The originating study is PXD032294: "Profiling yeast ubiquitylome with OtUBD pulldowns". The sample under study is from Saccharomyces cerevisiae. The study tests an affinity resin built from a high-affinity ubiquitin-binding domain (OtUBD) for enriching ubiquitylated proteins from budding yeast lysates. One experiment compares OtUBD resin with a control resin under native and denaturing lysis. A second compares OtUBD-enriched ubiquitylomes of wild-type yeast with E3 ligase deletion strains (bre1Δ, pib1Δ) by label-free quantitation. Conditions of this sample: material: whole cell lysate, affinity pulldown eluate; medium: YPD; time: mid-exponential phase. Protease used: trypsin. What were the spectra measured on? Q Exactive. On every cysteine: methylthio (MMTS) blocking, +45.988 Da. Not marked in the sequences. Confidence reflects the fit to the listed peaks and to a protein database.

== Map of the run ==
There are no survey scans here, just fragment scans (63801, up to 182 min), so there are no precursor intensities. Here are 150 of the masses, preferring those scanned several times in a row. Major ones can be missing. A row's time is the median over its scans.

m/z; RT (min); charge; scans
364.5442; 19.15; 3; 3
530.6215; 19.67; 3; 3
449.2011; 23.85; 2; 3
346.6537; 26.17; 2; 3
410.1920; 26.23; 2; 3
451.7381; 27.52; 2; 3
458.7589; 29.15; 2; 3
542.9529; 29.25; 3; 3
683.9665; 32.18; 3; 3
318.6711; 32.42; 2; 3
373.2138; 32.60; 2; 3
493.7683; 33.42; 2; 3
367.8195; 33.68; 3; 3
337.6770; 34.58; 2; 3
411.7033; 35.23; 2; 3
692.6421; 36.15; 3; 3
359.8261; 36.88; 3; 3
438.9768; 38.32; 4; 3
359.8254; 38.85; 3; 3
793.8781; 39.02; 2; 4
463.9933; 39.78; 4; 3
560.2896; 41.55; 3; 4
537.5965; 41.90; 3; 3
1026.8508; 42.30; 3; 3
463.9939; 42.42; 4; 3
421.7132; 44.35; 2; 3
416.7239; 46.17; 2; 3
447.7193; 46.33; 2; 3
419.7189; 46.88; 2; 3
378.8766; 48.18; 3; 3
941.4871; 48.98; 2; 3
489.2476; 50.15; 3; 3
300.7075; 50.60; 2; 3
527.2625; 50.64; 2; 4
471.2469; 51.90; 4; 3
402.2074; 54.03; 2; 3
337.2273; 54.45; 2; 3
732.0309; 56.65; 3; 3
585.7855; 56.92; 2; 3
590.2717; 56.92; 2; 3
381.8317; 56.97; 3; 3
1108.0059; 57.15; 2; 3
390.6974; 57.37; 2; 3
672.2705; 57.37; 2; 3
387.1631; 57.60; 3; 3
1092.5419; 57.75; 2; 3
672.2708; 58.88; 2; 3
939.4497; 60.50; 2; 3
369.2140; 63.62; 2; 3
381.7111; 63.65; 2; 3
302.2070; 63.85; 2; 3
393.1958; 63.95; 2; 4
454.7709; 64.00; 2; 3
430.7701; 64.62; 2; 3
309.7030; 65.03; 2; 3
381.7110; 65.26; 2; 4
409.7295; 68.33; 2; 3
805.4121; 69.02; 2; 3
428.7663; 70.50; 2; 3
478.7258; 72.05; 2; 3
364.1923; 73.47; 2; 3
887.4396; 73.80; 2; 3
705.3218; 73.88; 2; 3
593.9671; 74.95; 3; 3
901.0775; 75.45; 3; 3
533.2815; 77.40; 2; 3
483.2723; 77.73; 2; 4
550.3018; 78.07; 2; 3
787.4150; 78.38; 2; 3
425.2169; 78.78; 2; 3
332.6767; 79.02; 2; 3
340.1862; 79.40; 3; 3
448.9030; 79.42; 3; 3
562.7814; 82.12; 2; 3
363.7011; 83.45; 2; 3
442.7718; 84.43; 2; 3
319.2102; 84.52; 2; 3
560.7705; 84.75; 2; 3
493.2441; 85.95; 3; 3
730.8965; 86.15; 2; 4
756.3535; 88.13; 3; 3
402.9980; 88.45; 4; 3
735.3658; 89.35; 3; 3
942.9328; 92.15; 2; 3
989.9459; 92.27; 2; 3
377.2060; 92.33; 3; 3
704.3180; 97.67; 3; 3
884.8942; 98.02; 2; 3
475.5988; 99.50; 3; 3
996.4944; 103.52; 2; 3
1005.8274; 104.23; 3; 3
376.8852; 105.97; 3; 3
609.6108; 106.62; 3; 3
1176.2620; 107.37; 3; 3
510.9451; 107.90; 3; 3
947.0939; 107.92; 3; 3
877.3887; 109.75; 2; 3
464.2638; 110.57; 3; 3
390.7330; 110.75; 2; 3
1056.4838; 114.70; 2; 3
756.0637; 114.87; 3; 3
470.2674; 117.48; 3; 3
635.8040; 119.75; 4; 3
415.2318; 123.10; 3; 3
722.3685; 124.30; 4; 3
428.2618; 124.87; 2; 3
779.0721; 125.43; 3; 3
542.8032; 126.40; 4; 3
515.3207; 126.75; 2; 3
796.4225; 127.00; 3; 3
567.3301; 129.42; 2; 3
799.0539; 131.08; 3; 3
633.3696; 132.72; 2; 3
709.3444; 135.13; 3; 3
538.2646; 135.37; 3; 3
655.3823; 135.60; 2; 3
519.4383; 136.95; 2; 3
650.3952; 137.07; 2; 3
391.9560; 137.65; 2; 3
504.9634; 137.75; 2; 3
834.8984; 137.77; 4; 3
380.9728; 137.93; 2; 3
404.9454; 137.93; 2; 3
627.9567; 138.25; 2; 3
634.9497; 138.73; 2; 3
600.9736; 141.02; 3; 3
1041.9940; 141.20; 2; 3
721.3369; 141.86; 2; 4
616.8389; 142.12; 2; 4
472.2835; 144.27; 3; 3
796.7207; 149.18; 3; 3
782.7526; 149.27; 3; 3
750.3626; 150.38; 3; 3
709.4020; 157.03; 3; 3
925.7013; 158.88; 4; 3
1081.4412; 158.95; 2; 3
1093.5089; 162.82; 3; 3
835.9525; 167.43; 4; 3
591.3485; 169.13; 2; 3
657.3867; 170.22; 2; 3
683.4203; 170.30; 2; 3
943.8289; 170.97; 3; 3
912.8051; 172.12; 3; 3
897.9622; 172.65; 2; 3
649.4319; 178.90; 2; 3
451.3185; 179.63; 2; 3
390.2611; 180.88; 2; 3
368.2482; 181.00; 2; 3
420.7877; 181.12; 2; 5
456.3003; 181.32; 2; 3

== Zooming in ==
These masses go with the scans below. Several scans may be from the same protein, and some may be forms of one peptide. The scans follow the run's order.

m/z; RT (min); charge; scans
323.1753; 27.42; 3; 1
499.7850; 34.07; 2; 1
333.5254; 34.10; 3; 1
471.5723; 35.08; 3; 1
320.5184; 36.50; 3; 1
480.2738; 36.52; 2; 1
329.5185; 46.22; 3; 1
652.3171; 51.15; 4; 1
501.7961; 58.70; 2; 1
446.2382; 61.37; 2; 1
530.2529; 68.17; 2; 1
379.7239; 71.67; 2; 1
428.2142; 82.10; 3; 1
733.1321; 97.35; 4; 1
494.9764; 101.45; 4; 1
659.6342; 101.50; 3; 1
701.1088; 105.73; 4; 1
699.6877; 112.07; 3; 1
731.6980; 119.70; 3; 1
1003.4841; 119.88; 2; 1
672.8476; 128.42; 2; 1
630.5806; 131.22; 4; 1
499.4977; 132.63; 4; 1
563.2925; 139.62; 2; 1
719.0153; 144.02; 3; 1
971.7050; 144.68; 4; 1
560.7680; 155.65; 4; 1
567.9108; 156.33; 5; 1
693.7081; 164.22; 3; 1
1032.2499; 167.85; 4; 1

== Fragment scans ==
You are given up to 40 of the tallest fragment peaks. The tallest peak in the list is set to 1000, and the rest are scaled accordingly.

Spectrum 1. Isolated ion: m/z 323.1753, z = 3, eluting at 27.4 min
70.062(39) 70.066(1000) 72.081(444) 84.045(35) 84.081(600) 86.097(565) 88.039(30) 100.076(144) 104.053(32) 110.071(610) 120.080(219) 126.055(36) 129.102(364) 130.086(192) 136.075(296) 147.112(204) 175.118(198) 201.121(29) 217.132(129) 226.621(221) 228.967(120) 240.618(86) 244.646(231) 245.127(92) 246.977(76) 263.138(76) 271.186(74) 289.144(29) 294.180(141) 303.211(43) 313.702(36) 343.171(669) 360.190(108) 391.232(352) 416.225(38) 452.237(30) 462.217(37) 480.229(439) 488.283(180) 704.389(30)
Peak annotations: imm(P) = 70.07; imm(K-NH3) = 84.08; imm(D) = 88.04; imm(H) = 110.07; imm(F) = 120.08; y1-H2O = 129.10; y1-NH3 = 130.09; y1 = 147.11; int(PF-CO) = 217.13; b4++ = 240.62; y4++ = 244.65; int(PF) = 245.13; b5++ = 289.14; y2 = 294.18; b3 = 343.17; y3 = 391.23; a4 = 452.24; b4-H2O = 462.22; b4 = 480.23; y4 = 488.28
Top candidate: RADHPPFK (99%)

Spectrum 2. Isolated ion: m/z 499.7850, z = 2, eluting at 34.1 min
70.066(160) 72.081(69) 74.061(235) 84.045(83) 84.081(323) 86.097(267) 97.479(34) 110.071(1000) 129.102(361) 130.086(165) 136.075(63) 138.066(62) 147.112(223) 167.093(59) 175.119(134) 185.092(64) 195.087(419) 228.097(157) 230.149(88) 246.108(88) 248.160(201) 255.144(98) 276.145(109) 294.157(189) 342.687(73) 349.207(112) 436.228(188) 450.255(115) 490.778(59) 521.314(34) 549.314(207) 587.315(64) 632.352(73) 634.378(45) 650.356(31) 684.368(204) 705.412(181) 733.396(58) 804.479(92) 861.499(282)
Peak annotations: imm(V) = 72.08; imm(T) = 74.06; imm(K-NH3) = 84.08; imm(L/I) = 86.10; imm(H) = 110.07; y1-H2O = 129.10; y1-NH3 = 130.09; y1 = 147.11; a2 = 167.09; b2 = 195.09; y2-H2O = 230.15; y2 = 248.16; b3-H2O = 276.15; b3 = 294.16; y3 = 349.21; b5 = 436.23; y4 = 450.26; precursor-H2O++ = 490.78; a6 = 521.31; b6 = 549.31; b7-H2O = 632.35; y6 = 634.38; b7 = 650.36; y7 = 705.41; b8-H2O = 733.40; y8 = 804.48; y9 = 861.50
Top candidate: HGVAAITTTK (99%)

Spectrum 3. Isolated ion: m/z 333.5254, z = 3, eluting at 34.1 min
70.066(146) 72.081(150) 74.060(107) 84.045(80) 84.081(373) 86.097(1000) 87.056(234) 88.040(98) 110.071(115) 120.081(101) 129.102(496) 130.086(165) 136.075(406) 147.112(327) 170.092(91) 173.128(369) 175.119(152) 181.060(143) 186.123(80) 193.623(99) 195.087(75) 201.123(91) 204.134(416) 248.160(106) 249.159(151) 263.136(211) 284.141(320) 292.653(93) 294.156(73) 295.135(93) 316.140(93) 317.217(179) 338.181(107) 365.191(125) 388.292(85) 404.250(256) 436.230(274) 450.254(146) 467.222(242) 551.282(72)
Same neutral mass as scan 2, at another charge and at about the same time. Recurring here: scan 2's b2, b3, b5, y1, y2 and y4.
Peak annotations: imm(V) = 72.08; y1++ = 74.06; imm(K-NH3) = 84.08; imm(L/I) = 86.10; imm(H) = 110.07; y1-H2O = 129.10; y1-NH3 = 130.09; y1 = 147.11; b2 = 195.09; y2 = 248.16; b3 = 294.16; b4 = 365.19; b5 = 436.23; y4 = 450.25
Top candidate: HGVAAITTTK (99%)

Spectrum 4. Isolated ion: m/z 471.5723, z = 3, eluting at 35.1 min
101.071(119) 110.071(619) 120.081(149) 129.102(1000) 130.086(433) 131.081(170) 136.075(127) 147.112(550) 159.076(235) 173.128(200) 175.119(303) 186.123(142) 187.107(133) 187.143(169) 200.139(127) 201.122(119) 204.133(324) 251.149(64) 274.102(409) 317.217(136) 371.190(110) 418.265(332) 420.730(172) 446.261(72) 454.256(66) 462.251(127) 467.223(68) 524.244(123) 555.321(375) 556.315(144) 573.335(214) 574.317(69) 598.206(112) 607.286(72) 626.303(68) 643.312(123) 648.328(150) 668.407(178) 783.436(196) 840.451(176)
Peak annotations: imm(Q) = 101.07; imm(H) = 110.07; y1-H2O = 129.10; y1-NH3 = 130.09; y1 = 147.11; y3 = 317.22; y4 = 446.26; y5 = 574.32; b5 = 598.21
Top candidate: HSEDELKQEAVK (90%)

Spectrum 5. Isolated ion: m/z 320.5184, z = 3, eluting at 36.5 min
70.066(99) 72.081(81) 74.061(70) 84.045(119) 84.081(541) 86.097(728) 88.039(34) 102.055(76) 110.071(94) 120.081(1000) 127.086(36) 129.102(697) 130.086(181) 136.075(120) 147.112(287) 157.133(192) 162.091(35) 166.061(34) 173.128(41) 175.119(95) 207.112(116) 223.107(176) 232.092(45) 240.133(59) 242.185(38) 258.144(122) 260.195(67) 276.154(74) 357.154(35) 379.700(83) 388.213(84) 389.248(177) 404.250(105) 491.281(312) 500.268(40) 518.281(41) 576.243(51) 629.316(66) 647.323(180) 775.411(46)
Peak annotations: y1++ = 74.06; imm(E-H2O) = 84.05; imm(K-NH3) = 84.08; imm(L/I) = 86.10; imm(E) = 102.06; y1-H2O = 129.10; y1-NH3 = 130.09; y1 = 147.11; a2 = 157.13; y2-H2O = 258.14; y2 = 276.15; y6-NH3++ = 379.70; y6++ = 388.21; y4-H2O = 500.27; y4 = 518.28; y5-H2O = 629.32; y5 = 647.32; y6 = 775.41
Top candidate: ALKEEIEK (99%)

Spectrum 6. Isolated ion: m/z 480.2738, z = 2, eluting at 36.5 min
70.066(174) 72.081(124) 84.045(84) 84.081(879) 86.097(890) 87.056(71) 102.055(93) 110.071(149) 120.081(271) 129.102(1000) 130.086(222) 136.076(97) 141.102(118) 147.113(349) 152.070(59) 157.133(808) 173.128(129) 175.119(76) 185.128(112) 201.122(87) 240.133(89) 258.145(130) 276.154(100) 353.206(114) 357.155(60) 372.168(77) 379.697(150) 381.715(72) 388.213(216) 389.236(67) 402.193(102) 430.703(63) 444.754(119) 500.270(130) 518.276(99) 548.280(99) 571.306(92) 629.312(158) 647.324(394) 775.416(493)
Same neutral mass as scan 5, in a different charge state and at about the same time. Recurring here: scan 5's y1, y2, y4, y5, y6 and y6++.
Peak annotations: imm(E-H2O) = 84.05; imm(K-NH3) = 84.08; imm(L/I) = 86.10; imm(E) = 102.06; y1-H2O = 129.10; y1-NH3 = 130.09; y1 = 147.11; a2 = 157.13; b2 = 185.13; y2-H2O = 258.15; y2 = 276.15; y6-NH3++ = 379.70; y6++ = 388.21; y3 = 389.24; y7++ = 444.75; y4-H2O = 500.27; y4 = 518.28; b5 = 571.31; y5-H2O = 629.31; y5 = 647.32; y6 = 775.42
Top candidate: ALKEEIEK (99%)

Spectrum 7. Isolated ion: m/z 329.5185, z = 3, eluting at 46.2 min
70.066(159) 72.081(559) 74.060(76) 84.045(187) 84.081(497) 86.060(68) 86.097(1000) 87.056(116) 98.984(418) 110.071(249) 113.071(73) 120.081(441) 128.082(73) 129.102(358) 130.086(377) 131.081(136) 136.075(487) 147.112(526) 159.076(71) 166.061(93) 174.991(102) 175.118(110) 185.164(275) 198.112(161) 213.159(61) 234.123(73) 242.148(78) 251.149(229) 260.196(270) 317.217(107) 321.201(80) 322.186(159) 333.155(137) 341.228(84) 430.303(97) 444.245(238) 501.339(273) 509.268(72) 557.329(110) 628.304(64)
Peak annotations: y1++ = 74.06; imm(Q-NH3) = 84.05; imm(K-NH3) = 84.08; imm(L/I) = 86.10; imm(N) = 87.06; imm(H) = 110.07; y1-H2O = 129.10; y1-NH3 = 130.09; imm(Y) = 136.08; y1 = 147.11; b2 = 251.15; y2 = 260.20; b3 = 322.19
Top candidate: IHAQNYLK (95%)

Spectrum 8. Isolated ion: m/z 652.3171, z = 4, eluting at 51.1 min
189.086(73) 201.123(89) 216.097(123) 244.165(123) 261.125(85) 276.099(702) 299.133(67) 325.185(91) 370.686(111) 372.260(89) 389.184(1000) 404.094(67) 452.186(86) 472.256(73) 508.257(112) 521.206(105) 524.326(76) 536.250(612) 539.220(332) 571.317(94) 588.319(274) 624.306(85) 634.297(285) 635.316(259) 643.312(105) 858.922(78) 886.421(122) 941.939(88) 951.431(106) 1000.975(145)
Peak annotations: -
Top candidate: unknown

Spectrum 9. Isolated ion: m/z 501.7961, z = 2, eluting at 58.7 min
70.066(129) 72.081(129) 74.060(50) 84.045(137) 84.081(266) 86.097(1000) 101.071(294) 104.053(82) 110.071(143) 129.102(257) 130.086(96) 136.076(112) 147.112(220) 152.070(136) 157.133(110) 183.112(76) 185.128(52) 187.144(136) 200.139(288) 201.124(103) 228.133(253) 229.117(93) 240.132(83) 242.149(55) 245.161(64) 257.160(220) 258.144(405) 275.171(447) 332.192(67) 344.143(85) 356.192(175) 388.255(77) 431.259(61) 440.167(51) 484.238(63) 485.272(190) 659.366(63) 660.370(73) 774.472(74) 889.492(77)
Peak annotations: imm(K-NH3) = 84.08; imm(L/I) = 86.10; y1-H2O = 129.10; y1-NH3 = 130.09; y1 = 147.11; a2 = 201.12; b2 = 229.12; b3 = 344.14; y7 = 774.47; y8 = 889.49
Top candidate: LDDLASLKK (99%)

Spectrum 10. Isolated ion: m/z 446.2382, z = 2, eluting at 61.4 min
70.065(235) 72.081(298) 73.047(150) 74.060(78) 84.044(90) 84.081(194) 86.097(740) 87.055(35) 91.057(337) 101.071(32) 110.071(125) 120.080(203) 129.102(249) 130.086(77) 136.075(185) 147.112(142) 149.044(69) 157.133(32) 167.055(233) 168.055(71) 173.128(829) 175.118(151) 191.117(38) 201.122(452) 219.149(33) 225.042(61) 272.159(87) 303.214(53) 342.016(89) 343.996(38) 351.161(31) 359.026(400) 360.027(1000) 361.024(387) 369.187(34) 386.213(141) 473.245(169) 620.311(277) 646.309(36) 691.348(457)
Peak annotations: -
Top candidate: unidentified

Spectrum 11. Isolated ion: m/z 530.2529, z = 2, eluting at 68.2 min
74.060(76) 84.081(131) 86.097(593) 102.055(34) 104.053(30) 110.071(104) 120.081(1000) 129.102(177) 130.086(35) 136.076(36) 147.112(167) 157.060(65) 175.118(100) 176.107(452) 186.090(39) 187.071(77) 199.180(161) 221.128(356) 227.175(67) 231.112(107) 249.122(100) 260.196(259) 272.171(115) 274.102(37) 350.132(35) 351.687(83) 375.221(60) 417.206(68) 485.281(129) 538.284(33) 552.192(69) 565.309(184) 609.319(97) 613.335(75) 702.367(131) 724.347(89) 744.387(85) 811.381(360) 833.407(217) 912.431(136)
Peak annotations: imm(T) = 74.06; imm(K-NH3) = 84.08; imm(L/I) = 86.10; imm(F) = 120.08; y1-H2O = 129.10; y1-NH3 = 130.09; imm(Y) = 136.08; y1 = 147.11; int(DA) = 187.07; a2 = 221.13; b2-H2O = 231.11; b2 = 249.12; y2 = 260.20; int(SDA) = 274.10; int(DAY) = 350.13; y3 = 375.22; y4 = 538.28; y5 = 609.32; y6 = 724.35; y7 = 811.38; y8 = 912.43
Top candidate: FTSDAYDLK (99%)

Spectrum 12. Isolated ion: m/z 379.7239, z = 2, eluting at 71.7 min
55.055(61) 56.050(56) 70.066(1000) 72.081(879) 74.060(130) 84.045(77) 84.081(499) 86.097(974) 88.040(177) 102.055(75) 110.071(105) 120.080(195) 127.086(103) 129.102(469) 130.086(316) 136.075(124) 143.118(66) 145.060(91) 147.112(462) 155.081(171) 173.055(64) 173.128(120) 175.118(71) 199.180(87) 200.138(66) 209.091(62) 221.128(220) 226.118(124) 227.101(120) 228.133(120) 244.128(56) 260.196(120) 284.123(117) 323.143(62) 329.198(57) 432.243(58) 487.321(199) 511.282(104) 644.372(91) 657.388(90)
Peak annotations: imm(V) = 72.08; imm(K-NH3) = 84.08; imm(L/I) = 86.10; a1 = 88.04; y1-H2O = 129.10; y1-NH3 = 130.09; a2 = 145.06; y1 = 147.11; b2 = 173.06; int(NL-CO) = 200.14; int(NL) = 228.13; a3 = 244.13; y2 = 260.20; y4 = 487.32
Top candidate: DGVNLLK (75%); DGLVNLK (20%)

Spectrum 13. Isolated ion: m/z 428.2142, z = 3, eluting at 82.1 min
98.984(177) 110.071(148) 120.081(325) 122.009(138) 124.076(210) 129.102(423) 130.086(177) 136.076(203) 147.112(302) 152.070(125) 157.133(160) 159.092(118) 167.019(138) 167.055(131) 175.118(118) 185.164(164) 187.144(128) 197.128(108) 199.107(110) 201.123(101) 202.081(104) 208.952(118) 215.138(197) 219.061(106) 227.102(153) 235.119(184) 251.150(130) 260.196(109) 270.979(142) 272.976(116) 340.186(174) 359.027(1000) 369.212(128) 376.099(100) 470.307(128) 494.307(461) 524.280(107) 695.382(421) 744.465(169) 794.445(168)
Peak annotations: imm(H) = 110.07; a1 = 122.01; y1-H2O = 129.10; y1-NH3 = 130.09; y1 = 147.11; a2 = 219.06; y2 = 260.20; int(PEL) = 340.19; b3 = 376.10; y4 = 494.31; y6 = 695.38; y7 = 794.45
Top candidate: CPELVSNPHLK (99%)

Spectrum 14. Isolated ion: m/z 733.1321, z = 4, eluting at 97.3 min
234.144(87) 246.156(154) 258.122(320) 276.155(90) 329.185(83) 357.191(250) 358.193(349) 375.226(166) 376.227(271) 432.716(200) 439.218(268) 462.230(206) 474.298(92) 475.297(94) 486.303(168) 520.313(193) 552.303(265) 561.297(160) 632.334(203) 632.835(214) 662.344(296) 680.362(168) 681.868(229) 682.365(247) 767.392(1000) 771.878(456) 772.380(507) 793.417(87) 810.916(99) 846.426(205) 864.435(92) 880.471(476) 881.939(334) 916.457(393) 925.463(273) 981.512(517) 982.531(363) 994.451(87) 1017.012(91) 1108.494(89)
Peak annotations: y2 = 276.16; y3 = 439.22; y4 = 552.30; y5-H2O = 662.34; y5 = 680.36; y6 = 767.39; b22+++ = 793.42; b14++ = 810.92; b15++ = 846.43; y7 = 880.47; b16++ = 881.94; b17-H2O++ = 916.46; b17++ = 925.46; y8 = 981.51; b19-NH3++ = 1017.01
Top candidate: KVLHIDKQDHYGGEAASVTLSQLYEK (90%)

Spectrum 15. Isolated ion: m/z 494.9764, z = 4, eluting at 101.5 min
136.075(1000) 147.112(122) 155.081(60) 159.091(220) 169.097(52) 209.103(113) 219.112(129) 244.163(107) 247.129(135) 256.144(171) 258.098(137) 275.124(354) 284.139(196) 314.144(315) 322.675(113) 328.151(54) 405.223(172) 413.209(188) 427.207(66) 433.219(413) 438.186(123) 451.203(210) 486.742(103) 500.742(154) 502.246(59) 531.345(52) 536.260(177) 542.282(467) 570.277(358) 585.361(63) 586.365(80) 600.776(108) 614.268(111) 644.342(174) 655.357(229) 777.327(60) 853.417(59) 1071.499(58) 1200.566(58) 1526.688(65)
Peak annotations: imm(Y) = 136.08; a2 = 155.08; imm(W) = 159.09; int(HA) = 209.10; int(FA) = 219.11; int(HH-CO) = 247.13; int(PW-CO) = 256.14; int(HH) = 275.12; int(PW) = 284.14; y3 = 314.14; a4 = 405.22; b7++ = 427.21; b4 = 433.22; int(YHH) = 438.19; y4 = 451.20; b8++ = 500.74; int(PWFA) = 502.25; b9++ = 536.26; a5 = 542.28; b5 = 570.28; b10++ = 600.78; y5 = 614.27; y6 = 777.33; b7 = 853.42; b9 = 1071.50; b10 = 1200.57; b12 = 1526.69
Top candidate: (pyro)-QALHHPWFAEYYHHAS (99%)

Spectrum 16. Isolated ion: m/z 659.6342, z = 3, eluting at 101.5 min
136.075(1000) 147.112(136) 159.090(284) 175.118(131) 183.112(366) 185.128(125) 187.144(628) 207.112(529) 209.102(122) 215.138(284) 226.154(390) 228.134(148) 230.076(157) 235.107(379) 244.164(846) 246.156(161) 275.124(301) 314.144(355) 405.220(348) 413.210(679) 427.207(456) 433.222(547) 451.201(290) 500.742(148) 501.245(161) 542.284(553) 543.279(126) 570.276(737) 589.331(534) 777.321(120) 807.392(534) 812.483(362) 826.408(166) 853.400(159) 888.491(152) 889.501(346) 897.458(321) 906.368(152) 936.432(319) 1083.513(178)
Same neutral mass as scan 15, at another charge and at about the same time. The peaks in common include that scan's b4, b5, b7, b7++, b8++, y3, y4 and y6.
Peak annotations: imm(Y) = 136.08; imm(W) = 159.09; y3 = 314.14; a4 = 405.22; b7++ = 427.21; b4 = 433.22; y4 = 451.20; b8++ = 500.74; b8++ isotope = 501.25; a5 = 542.28; b5 = 570.28; y6 = 777.32; b7 = 853.40; y7 = 906.37; b15++ = 936.43
Top candidate: (pyro)-QALHHPWFAEYYHHAS (99%)

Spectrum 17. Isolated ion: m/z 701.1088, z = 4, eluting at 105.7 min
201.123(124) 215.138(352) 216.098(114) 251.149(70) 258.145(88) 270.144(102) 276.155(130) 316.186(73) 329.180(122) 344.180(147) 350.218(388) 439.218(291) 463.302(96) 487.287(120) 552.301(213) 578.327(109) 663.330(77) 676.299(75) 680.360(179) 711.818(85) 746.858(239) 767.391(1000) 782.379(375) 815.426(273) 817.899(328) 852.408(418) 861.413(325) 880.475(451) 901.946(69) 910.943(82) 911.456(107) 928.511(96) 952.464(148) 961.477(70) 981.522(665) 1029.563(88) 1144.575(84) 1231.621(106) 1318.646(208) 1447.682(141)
Compared with scan 14, the neutral mass is about 128.09 Da lighter. Shared peaks include scan 14's y2, y3, y4, y5, y6, y7 and y8. Shifted by that mass, divided by the ion's charge: scan 14's b14++ to 746.86 (b13++ here), b15++ to 782.38 (b14++ here), b16++ to 817.90 (b15++ here), b17++ to 861.41 (b16++ here).
Peak annotations: int(VT) = 201.12; int(TL) = 215.14; int(SQ) = 216.10; int(LH) = 251.15; y2-H2O = 258.15; y2 = 276.16; int(LSQ) = 329.18; b3 = 350.22; y3 = 439.22; b4 = 463.30; y4 = 552.30; b5 = 578.33; y5-NH3 = 663.33; y5 = 680.36; b13++ = 746.86; y6 = 767.39; b14++ = 782.38; b15++ = 817.90; b16-H2O++ = 852.41; b16++ = 861.41; y7 = 880.48; b17-H2O++ = 901.95; b17++ = 910.94; b18-H2O++ = 952.46; b18++ = 961.48; y8 = 981.52; b10-H2O = 1231.62
Top candidate: VLHIDKQDHYGGEAASVTLSQLYEK (99%)

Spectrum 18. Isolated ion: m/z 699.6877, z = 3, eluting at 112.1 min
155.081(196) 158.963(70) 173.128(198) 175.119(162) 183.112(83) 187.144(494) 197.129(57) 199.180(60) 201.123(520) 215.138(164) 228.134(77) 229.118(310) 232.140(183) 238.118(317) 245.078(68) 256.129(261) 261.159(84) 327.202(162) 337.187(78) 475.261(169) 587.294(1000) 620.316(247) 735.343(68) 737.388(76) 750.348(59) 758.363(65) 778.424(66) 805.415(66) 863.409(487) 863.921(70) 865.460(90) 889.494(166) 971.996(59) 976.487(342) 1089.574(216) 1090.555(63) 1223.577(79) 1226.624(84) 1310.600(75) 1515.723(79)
Peak annotations: b2 = 155.08; y1 = 175.12; a3 = 228.13; b3-H2O = 238.12; b3 = 256.13; int(VQV) = 327.20; b4-H2O = 337.19; y5 = 620.32; y6 = 735.34; y13++ = 758.36; y7 = 863.41; y17++ = 972.00; y8 = 976.49; y9 = 1089.57; y10 = 1226.62; y13 = 1515.72
Top candidate: GPTVQVSSDHLIQDMNLSR (99%)

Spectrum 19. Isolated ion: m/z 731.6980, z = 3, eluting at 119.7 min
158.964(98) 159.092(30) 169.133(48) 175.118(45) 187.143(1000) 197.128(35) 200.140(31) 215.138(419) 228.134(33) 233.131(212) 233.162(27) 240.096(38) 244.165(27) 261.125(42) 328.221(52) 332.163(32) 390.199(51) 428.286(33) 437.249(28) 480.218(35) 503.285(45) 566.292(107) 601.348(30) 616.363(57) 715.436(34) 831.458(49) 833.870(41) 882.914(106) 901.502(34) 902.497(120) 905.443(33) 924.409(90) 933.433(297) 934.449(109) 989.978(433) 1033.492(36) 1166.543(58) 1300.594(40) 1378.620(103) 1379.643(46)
Peak annotations: y1 = 175.12; a2 = 187.14; b2-H2O = 197.13; b2 = 215.14; b3 = 328.22; y5-H2O++ = 332.16; y3 = 437.25; y4 = 566.29; y14++ = 882.91; y7 = 924.41; y15++ = 933.43; y16++ = 989.98; y9 = 1166.54; y11 = 1378.62
Top candidate: TILTVMRPDIENEDEYVR (99%)

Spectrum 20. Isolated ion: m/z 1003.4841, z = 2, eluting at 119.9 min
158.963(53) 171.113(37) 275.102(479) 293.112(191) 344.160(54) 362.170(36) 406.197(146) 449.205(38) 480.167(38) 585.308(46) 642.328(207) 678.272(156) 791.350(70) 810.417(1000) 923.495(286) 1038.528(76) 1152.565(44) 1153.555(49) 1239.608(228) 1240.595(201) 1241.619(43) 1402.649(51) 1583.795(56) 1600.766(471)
Peak annotations: b2-H2O = 275.10; b2 = 293.11; int(PTY-H2O) = 344.16; int(PTY) = 362.17; b3 = 406.20; int(YSND) = 480.17; y5 = 585.31; y6 = 642.33; int(PTYSND) = 678.27; y8 = 810.42; y9 = 923.50; y10 = 1038.53; y11 = 1152.57; y12 = 1239.61; y15 = 1600.77
Top candidate: (ac)-SYLPTYSNDLPAGPQGQR (99%)

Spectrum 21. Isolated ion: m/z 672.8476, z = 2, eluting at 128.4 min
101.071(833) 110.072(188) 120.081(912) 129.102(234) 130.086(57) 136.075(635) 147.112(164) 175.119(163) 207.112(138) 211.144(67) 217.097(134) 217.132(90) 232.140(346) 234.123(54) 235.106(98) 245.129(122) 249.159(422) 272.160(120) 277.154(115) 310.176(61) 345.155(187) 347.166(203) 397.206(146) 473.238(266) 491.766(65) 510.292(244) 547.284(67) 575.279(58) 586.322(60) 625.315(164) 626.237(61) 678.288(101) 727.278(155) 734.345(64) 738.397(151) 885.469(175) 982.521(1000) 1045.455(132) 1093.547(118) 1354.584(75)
Peak annotations: imm(Q) = 101.07; imm(F) = 120.08; y1-H2O = 129.10; y1-NH3 = 130.09; imm(Y) = 136.08; y1 = 147.11; a2 = 207.11; b2-H2O = 217.10; int(PF-CO) = 217.13; b2 = 235.11; int(PF) = 245.13; y2 = 310.18; b3-H2O = 345.16; y3 = 397.21; int(PFLD) = 473.24; y8++ = 491.77; y4 = 510.29; y9-NH3++ = 547.28; int(PFLDI) = 586.32; y5 = 625.32; y6 = 738.40; y7 = 885.47; y8 = 982.52; y9-NH3 = 1093.55
Top candidate: FSQPFLDISYK (99%)

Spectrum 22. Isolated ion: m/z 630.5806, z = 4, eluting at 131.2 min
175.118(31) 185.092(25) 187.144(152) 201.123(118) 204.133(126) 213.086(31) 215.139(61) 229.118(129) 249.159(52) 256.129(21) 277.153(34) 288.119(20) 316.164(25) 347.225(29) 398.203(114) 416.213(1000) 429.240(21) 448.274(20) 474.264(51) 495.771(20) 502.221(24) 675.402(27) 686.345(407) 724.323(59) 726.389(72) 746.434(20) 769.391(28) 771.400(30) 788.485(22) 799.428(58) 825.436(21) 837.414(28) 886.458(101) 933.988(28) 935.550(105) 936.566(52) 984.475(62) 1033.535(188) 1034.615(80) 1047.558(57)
Peak annotations: b2 = 185.09; b3 = 256.13; y3 = 347.23; y4 = 448.27; y6 = 675.40; y7 = 788.49; y16++ = 933.99; y8 = 935.55; y9 = 1034.62
Top candidate: SPAFIHSIDENHHVFLNLTSLK (90%)

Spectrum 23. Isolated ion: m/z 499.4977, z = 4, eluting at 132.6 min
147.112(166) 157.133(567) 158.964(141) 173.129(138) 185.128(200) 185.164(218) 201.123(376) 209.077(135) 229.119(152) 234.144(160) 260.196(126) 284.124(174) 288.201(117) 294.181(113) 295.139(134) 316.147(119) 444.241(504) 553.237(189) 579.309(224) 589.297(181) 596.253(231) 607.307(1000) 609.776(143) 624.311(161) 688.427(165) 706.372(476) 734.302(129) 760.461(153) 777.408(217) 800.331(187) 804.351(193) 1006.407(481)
Peak annotations: y1 = 147.11; int(AI-CO) = 157.13; int(AI) = 185.13; int(DI-CO) = 201.12; int(DI) = 229.12; y2 = 234.14; int(SDI) = 316.15; b4 = 444.24; y10++ = 553.24; a5 = 579.31; b5-H2O = 589.30; y5 = 596.25; b5 = 607.31; y11++ = 609.78; b6 = 706.37; b7 = 777.41; y7 = 804.35; y9 = 1006.41
Top candidate: KSDIYVAIVSDAHNVCSK (99%)

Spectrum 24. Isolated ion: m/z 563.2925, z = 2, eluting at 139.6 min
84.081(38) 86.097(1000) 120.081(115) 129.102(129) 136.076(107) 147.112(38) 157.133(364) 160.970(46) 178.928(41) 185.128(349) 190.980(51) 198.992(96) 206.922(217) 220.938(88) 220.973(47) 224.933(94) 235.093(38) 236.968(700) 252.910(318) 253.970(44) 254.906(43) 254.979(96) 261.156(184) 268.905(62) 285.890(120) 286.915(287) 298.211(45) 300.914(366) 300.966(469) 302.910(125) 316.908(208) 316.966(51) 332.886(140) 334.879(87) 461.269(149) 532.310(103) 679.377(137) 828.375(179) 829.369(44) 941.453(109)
Peak annotations: imm(K-NH3) = 84.08; imm(L/I) = 86.10; imm(F) = 120.08; y1-H2O = 129.10; y1 = 147.11; a2 = 157.13; b2 = 185.13; y2 = 261.16; b3 = 298.21; y4 = 461.27; y5 = 532.31; y6 = 679.38; y7 = 828.38; y8 = 941.45
Top candidate: LALCFASLNK (99%)

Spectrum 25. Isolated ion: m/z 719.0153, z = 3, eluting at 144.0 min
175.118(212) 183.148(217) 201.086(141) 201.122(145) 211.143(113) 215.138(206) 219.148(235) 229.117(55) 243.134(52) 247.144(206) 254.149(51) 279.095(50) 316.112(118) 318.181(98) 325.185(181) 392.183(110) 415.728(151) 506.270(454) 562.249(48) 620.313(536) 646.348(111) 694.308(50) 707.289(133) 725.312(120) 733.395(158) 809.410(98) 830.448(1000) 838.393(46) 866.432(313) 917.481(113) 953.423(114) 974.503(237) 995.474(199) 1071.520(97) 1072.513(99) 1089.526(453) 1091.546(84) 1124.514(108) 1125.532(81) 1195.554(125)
Peak annotations: -
Top candidate: no confident match

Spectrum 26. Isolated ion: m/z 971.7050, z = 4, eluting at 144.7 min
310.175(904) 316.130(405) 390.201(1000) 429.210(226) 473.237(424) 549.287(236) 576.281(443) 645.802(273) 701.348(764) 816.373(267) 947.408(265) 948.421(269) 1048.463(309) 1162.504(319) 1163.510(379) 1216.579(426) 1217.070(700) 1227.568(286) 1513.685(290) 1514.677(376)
Peak annotations: y2 = 310.18; int(EW) = 316.13; b3 = 390.20; int(LEW) = 429.21; y3 = 473.24; b4 = 576.28; y10++ = 645.80; y5 = 701.35; y6 = 816.37; y7 = 947.41; y8 = 1048.46; y9 = 1162.50; y9 isotope = 1163.51; b12 = 1513.69; b12 isotope = 1514.68
Top candidate: FLEWISSYKEDDLSTHQGLDLDKNTMDEVYYK via the M+1 peak (80%); FLEWISSYKEDDLSTHQ(deam)GLDLDKNTMDEVYYK (10%)

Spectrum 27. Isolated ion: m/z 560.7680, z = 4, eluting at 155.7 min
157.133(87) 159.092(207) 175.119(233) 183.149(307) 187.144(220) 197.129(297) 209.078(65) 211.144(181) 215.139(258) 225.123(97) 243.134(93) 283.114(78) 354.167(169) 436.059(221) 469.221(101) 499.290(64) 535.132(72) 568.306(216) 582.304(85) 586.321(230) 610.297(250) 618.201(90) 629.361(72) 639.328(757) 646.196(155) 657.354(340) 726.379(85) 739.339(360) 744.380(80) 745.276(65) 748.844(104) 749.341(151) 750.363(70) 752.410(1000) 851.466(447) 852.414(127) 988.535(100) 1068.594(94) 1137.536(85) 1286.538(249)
Peak annotations: y1 = 175.12; int(PI-CO) = 183.15; int(PI) = 211.14; int(IE-CO) = 215.14; int(IE-H2O) = 225.12; int(IE) = 243.13; int(CCH) = 436.06; y3 = 469.22; b5 = 499.29; int(CCHV) = 535.13; b6-H2O = 568.31; y4 = 582.30; b6 = 586.32; a7 = 629.36; y5 = 639.33; int(PICCH) = 646.20; b7 = 657.35; b8-H2O = 726.38; b8 = 744.38; y12++ = 748.84; y12++ isotope = 749.34; y6 = 752.41; y7 = 851.47; y8 = 988.54; y9 = 1137.54; y10 = 1286.54
Top candidate: KIEGASASPICCHVLGIYMR (99%)

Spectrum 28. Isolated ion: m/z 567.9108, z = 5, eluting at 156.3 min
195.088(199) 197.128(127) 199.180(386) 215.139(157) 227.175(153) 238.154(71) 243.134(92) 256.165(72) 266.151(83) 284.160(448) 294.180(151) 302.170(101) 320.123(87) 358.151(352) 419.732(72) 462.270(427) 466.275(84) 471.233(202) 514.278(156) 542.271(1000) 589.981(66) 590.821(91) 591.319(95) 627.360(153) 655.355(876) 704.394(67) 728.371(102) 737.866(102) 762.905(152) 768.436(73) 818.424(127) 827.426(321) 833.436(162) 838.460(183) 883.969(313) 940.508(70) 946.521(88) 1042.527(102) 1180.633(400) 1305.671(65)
Peak annotations: b2 = 195.09; int(TI-H2O) = 197.13; int(II-CO) = 199.18; int(TI) = 215.14; int(II) = 227.18; int(IE) = 243.13; int(IST-H2O) = 284.16; y2 = 294.18; int(IST) = 302.17; b3 = 358.15; y4 = 462.27; b4 = 471.23; a5 = 514.28; b5 = 542.27; y10++ = 590.82; y10++ isotope = 591.32; a6 = 627.36; b6 = 655.36; y6 = 704.39; y13++ = 762.91; b7 = 768.44; y14-H2O++ = 818.42; y14++ = 827.43; y7 = 833.44; y15++ = 883.97; y16++ = 940.51; y8 = 946.52; y10 = 1180.63
Top candidate: GHYLAIISTIIETDKPHIELEPAFK (99%)

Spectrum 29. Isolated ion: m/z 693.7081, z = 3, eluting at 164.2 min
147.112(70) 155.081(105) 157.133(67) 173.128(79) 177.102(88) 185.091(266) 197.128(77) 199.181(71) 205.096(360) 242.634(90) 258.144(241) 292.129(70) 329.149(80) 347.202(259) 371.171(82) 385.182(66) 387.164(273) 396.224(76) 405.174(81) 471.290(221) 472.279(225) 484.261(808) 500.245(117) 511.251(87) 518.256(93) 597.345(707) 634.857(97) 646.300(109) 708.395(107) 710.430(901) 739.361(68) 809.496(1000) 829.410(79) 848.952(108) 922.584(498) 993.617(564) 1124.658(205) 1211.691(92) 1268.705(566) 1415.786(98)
Peak annotations: a2 = 177.10; b2 = 205.10; y4++ = 242.63; int(SGL) = 258.14; int(FGS) = 292.13; y3 = 347.20; y4 = 484.26; y5 = 597.35; y12++ = 634.86; y13++ = 708.40; y6 = 710.43; y7 = 809.50; y8 = 922.58; y9 = 993.62; y10 = 1124.66; y11 = 1211.69; y12 = 1268.71; y13 = 1415.79
Top candidate: FGTTSGLFGSMAIVLLHATR (99%)

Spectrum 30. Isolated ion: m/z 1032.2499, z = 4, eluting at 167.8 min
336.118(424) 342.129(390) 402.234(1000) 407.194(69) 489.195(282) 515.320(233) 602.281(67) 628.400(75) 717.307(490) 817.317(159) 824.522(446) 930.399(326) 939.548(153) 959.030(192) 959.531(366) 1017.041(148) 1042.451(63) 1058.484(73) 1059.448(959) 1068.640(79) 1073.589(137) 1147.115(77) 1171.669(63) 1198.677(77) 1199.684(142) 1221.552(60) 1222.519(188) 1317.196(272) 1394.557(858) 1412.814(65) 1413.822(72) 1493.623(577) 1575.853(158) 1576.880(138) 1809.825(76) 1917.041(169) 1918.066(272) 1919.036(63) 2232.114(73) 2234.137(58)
Peak annotations: int(YGD) = 336.12; int(PDE) = 342.13; y4 = 402.23; int(PDEF) = 489.20; y5 = 515.32; int(PDEFL) = 602.28; y6 = 628.40; int(PDEFLD) = 717.31; b7 = 817.32; y8 = 824.52; b8 = 930.40; y9 = 939.55; y17++ = 959.03; y17++ isotope = 959.53; b9 = 1059.45; y11 = 1198.68; b10 = 1222.52; b12 = 1394.56; y13 = 1412.81; y13 isotope = 1413.82; b13 = 1493.62; y17 = 1917.04
Top candidate: KADEEEDLEYGDVPDEFLDPLMYTIMKDPVILPASK (90%)

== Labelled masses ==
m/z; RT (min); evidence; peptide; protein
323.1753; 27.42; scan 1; RADHPPFK; UFD2
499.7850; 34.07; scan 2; HGVAAITTTK; ARO4
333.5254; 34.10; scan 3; HGVAAITTTK; ARO4
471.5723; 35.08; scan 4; HSEDELKQEAVK; SAD1
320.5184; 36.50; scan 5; ALKEEIEK; UFD2
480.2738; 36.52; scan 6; ALKEEIEK; UFD2
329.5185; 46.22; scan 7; IHAQNYLK; PRE9
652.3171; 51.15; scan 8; not assigned; -
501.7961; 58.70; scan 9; LDDLASLKK; NAT1
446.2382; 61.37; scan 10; not assigned; -
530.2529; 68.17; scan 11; FTSDAYDLK; VOA1
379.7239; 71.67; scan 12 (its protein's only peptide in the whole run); DGVNLLK (uncertain); ALG14, if the peptide is right (rests on one peptide)
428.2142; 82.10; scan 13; CPELVSNPHLK; UFD2
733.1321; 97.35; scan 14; KVLHIDKQDHYGGEAASVTLSQLYEK; GDI1
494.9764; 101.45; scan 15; (pyro)-QALHHPWFAEYYHHAS; PHO85
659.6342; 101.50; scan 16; (pyro)-QALHHPWFAEYYHHAS; PHO85
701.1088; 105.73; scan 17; VLHIDKQDHYGGEAASVTLSQLYEK; GDI1
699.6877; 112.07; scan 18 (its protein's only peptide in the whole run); GPTVQVSSDHLIQDMNLSR; PSR1 (rests on one peptide)
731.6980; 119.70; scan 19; TILTVMRPDIENEDEYVR; HSH155
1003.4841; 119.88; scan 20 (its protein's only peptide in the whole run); (ac)-SYLPTYSNDLPAGPQGQR; GMH1 (rests on one peptide)
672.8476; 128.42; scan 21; FSQPFLDISYK; UFD2
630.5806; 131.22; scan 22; SPAFIHSIDENHHVFLNLTSLK; SAD1
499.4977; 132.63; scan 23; KSDIYVAIVSDAHNVCSK; GDI1
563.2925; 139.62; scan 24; LALCFASLNK; NAT1
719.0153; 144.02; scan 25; not assigned; -
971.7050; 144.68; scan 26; FLEWISSYKEDDLSTHQGLDLDKNTMDEVYYK via the M+1 peak (uncertain); GDI1
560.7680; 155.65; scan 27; KIEGASASPICCHVLGIYMR; NAT1
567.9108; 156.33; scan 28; GHYLAIISTIIETDKPHIELEPAFK; GDI1
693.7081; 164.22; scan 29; FGTTSGLFGSMAIVLLHATR; NAT1
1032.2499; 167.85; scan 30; KADEEEDLEYGDVPDEFLDPLMYTIMKDPVILPASK; UFD2

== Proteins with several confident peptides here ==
- Scans 1, 5, 6, 13, 21 and 30: 5 peptides of E4 ubiquitin-protein ligase UFD2 (UFD2, P54860). These scans cover residues 297-304, 322-332, 413-420, 568-578 and 869-904 of its 961 residues.
- Scans 4 and 22: 2 peptides of Pre-mRNA-splicing factor SAD1 (SAD1, P43589). These scans cover residues 9-20 and 74-95 of its 448 residues.
- Scans 9, 24, 27 and 29: 4 peptides of N-terminal acetyltransferase A complex subunit NAT1 (NAT1, P12945). These scans cover residues 83-102, 518-526, 727-736 and 741-760 of its 854 residues.
- Scans 14, 17, 23, 26 and 28: 5 peptides of Rab GDP-dissociation inhibitor (GDI1, P39958). These scans cover residues 34-59, 151-182 and 340-382 of its 451 residues.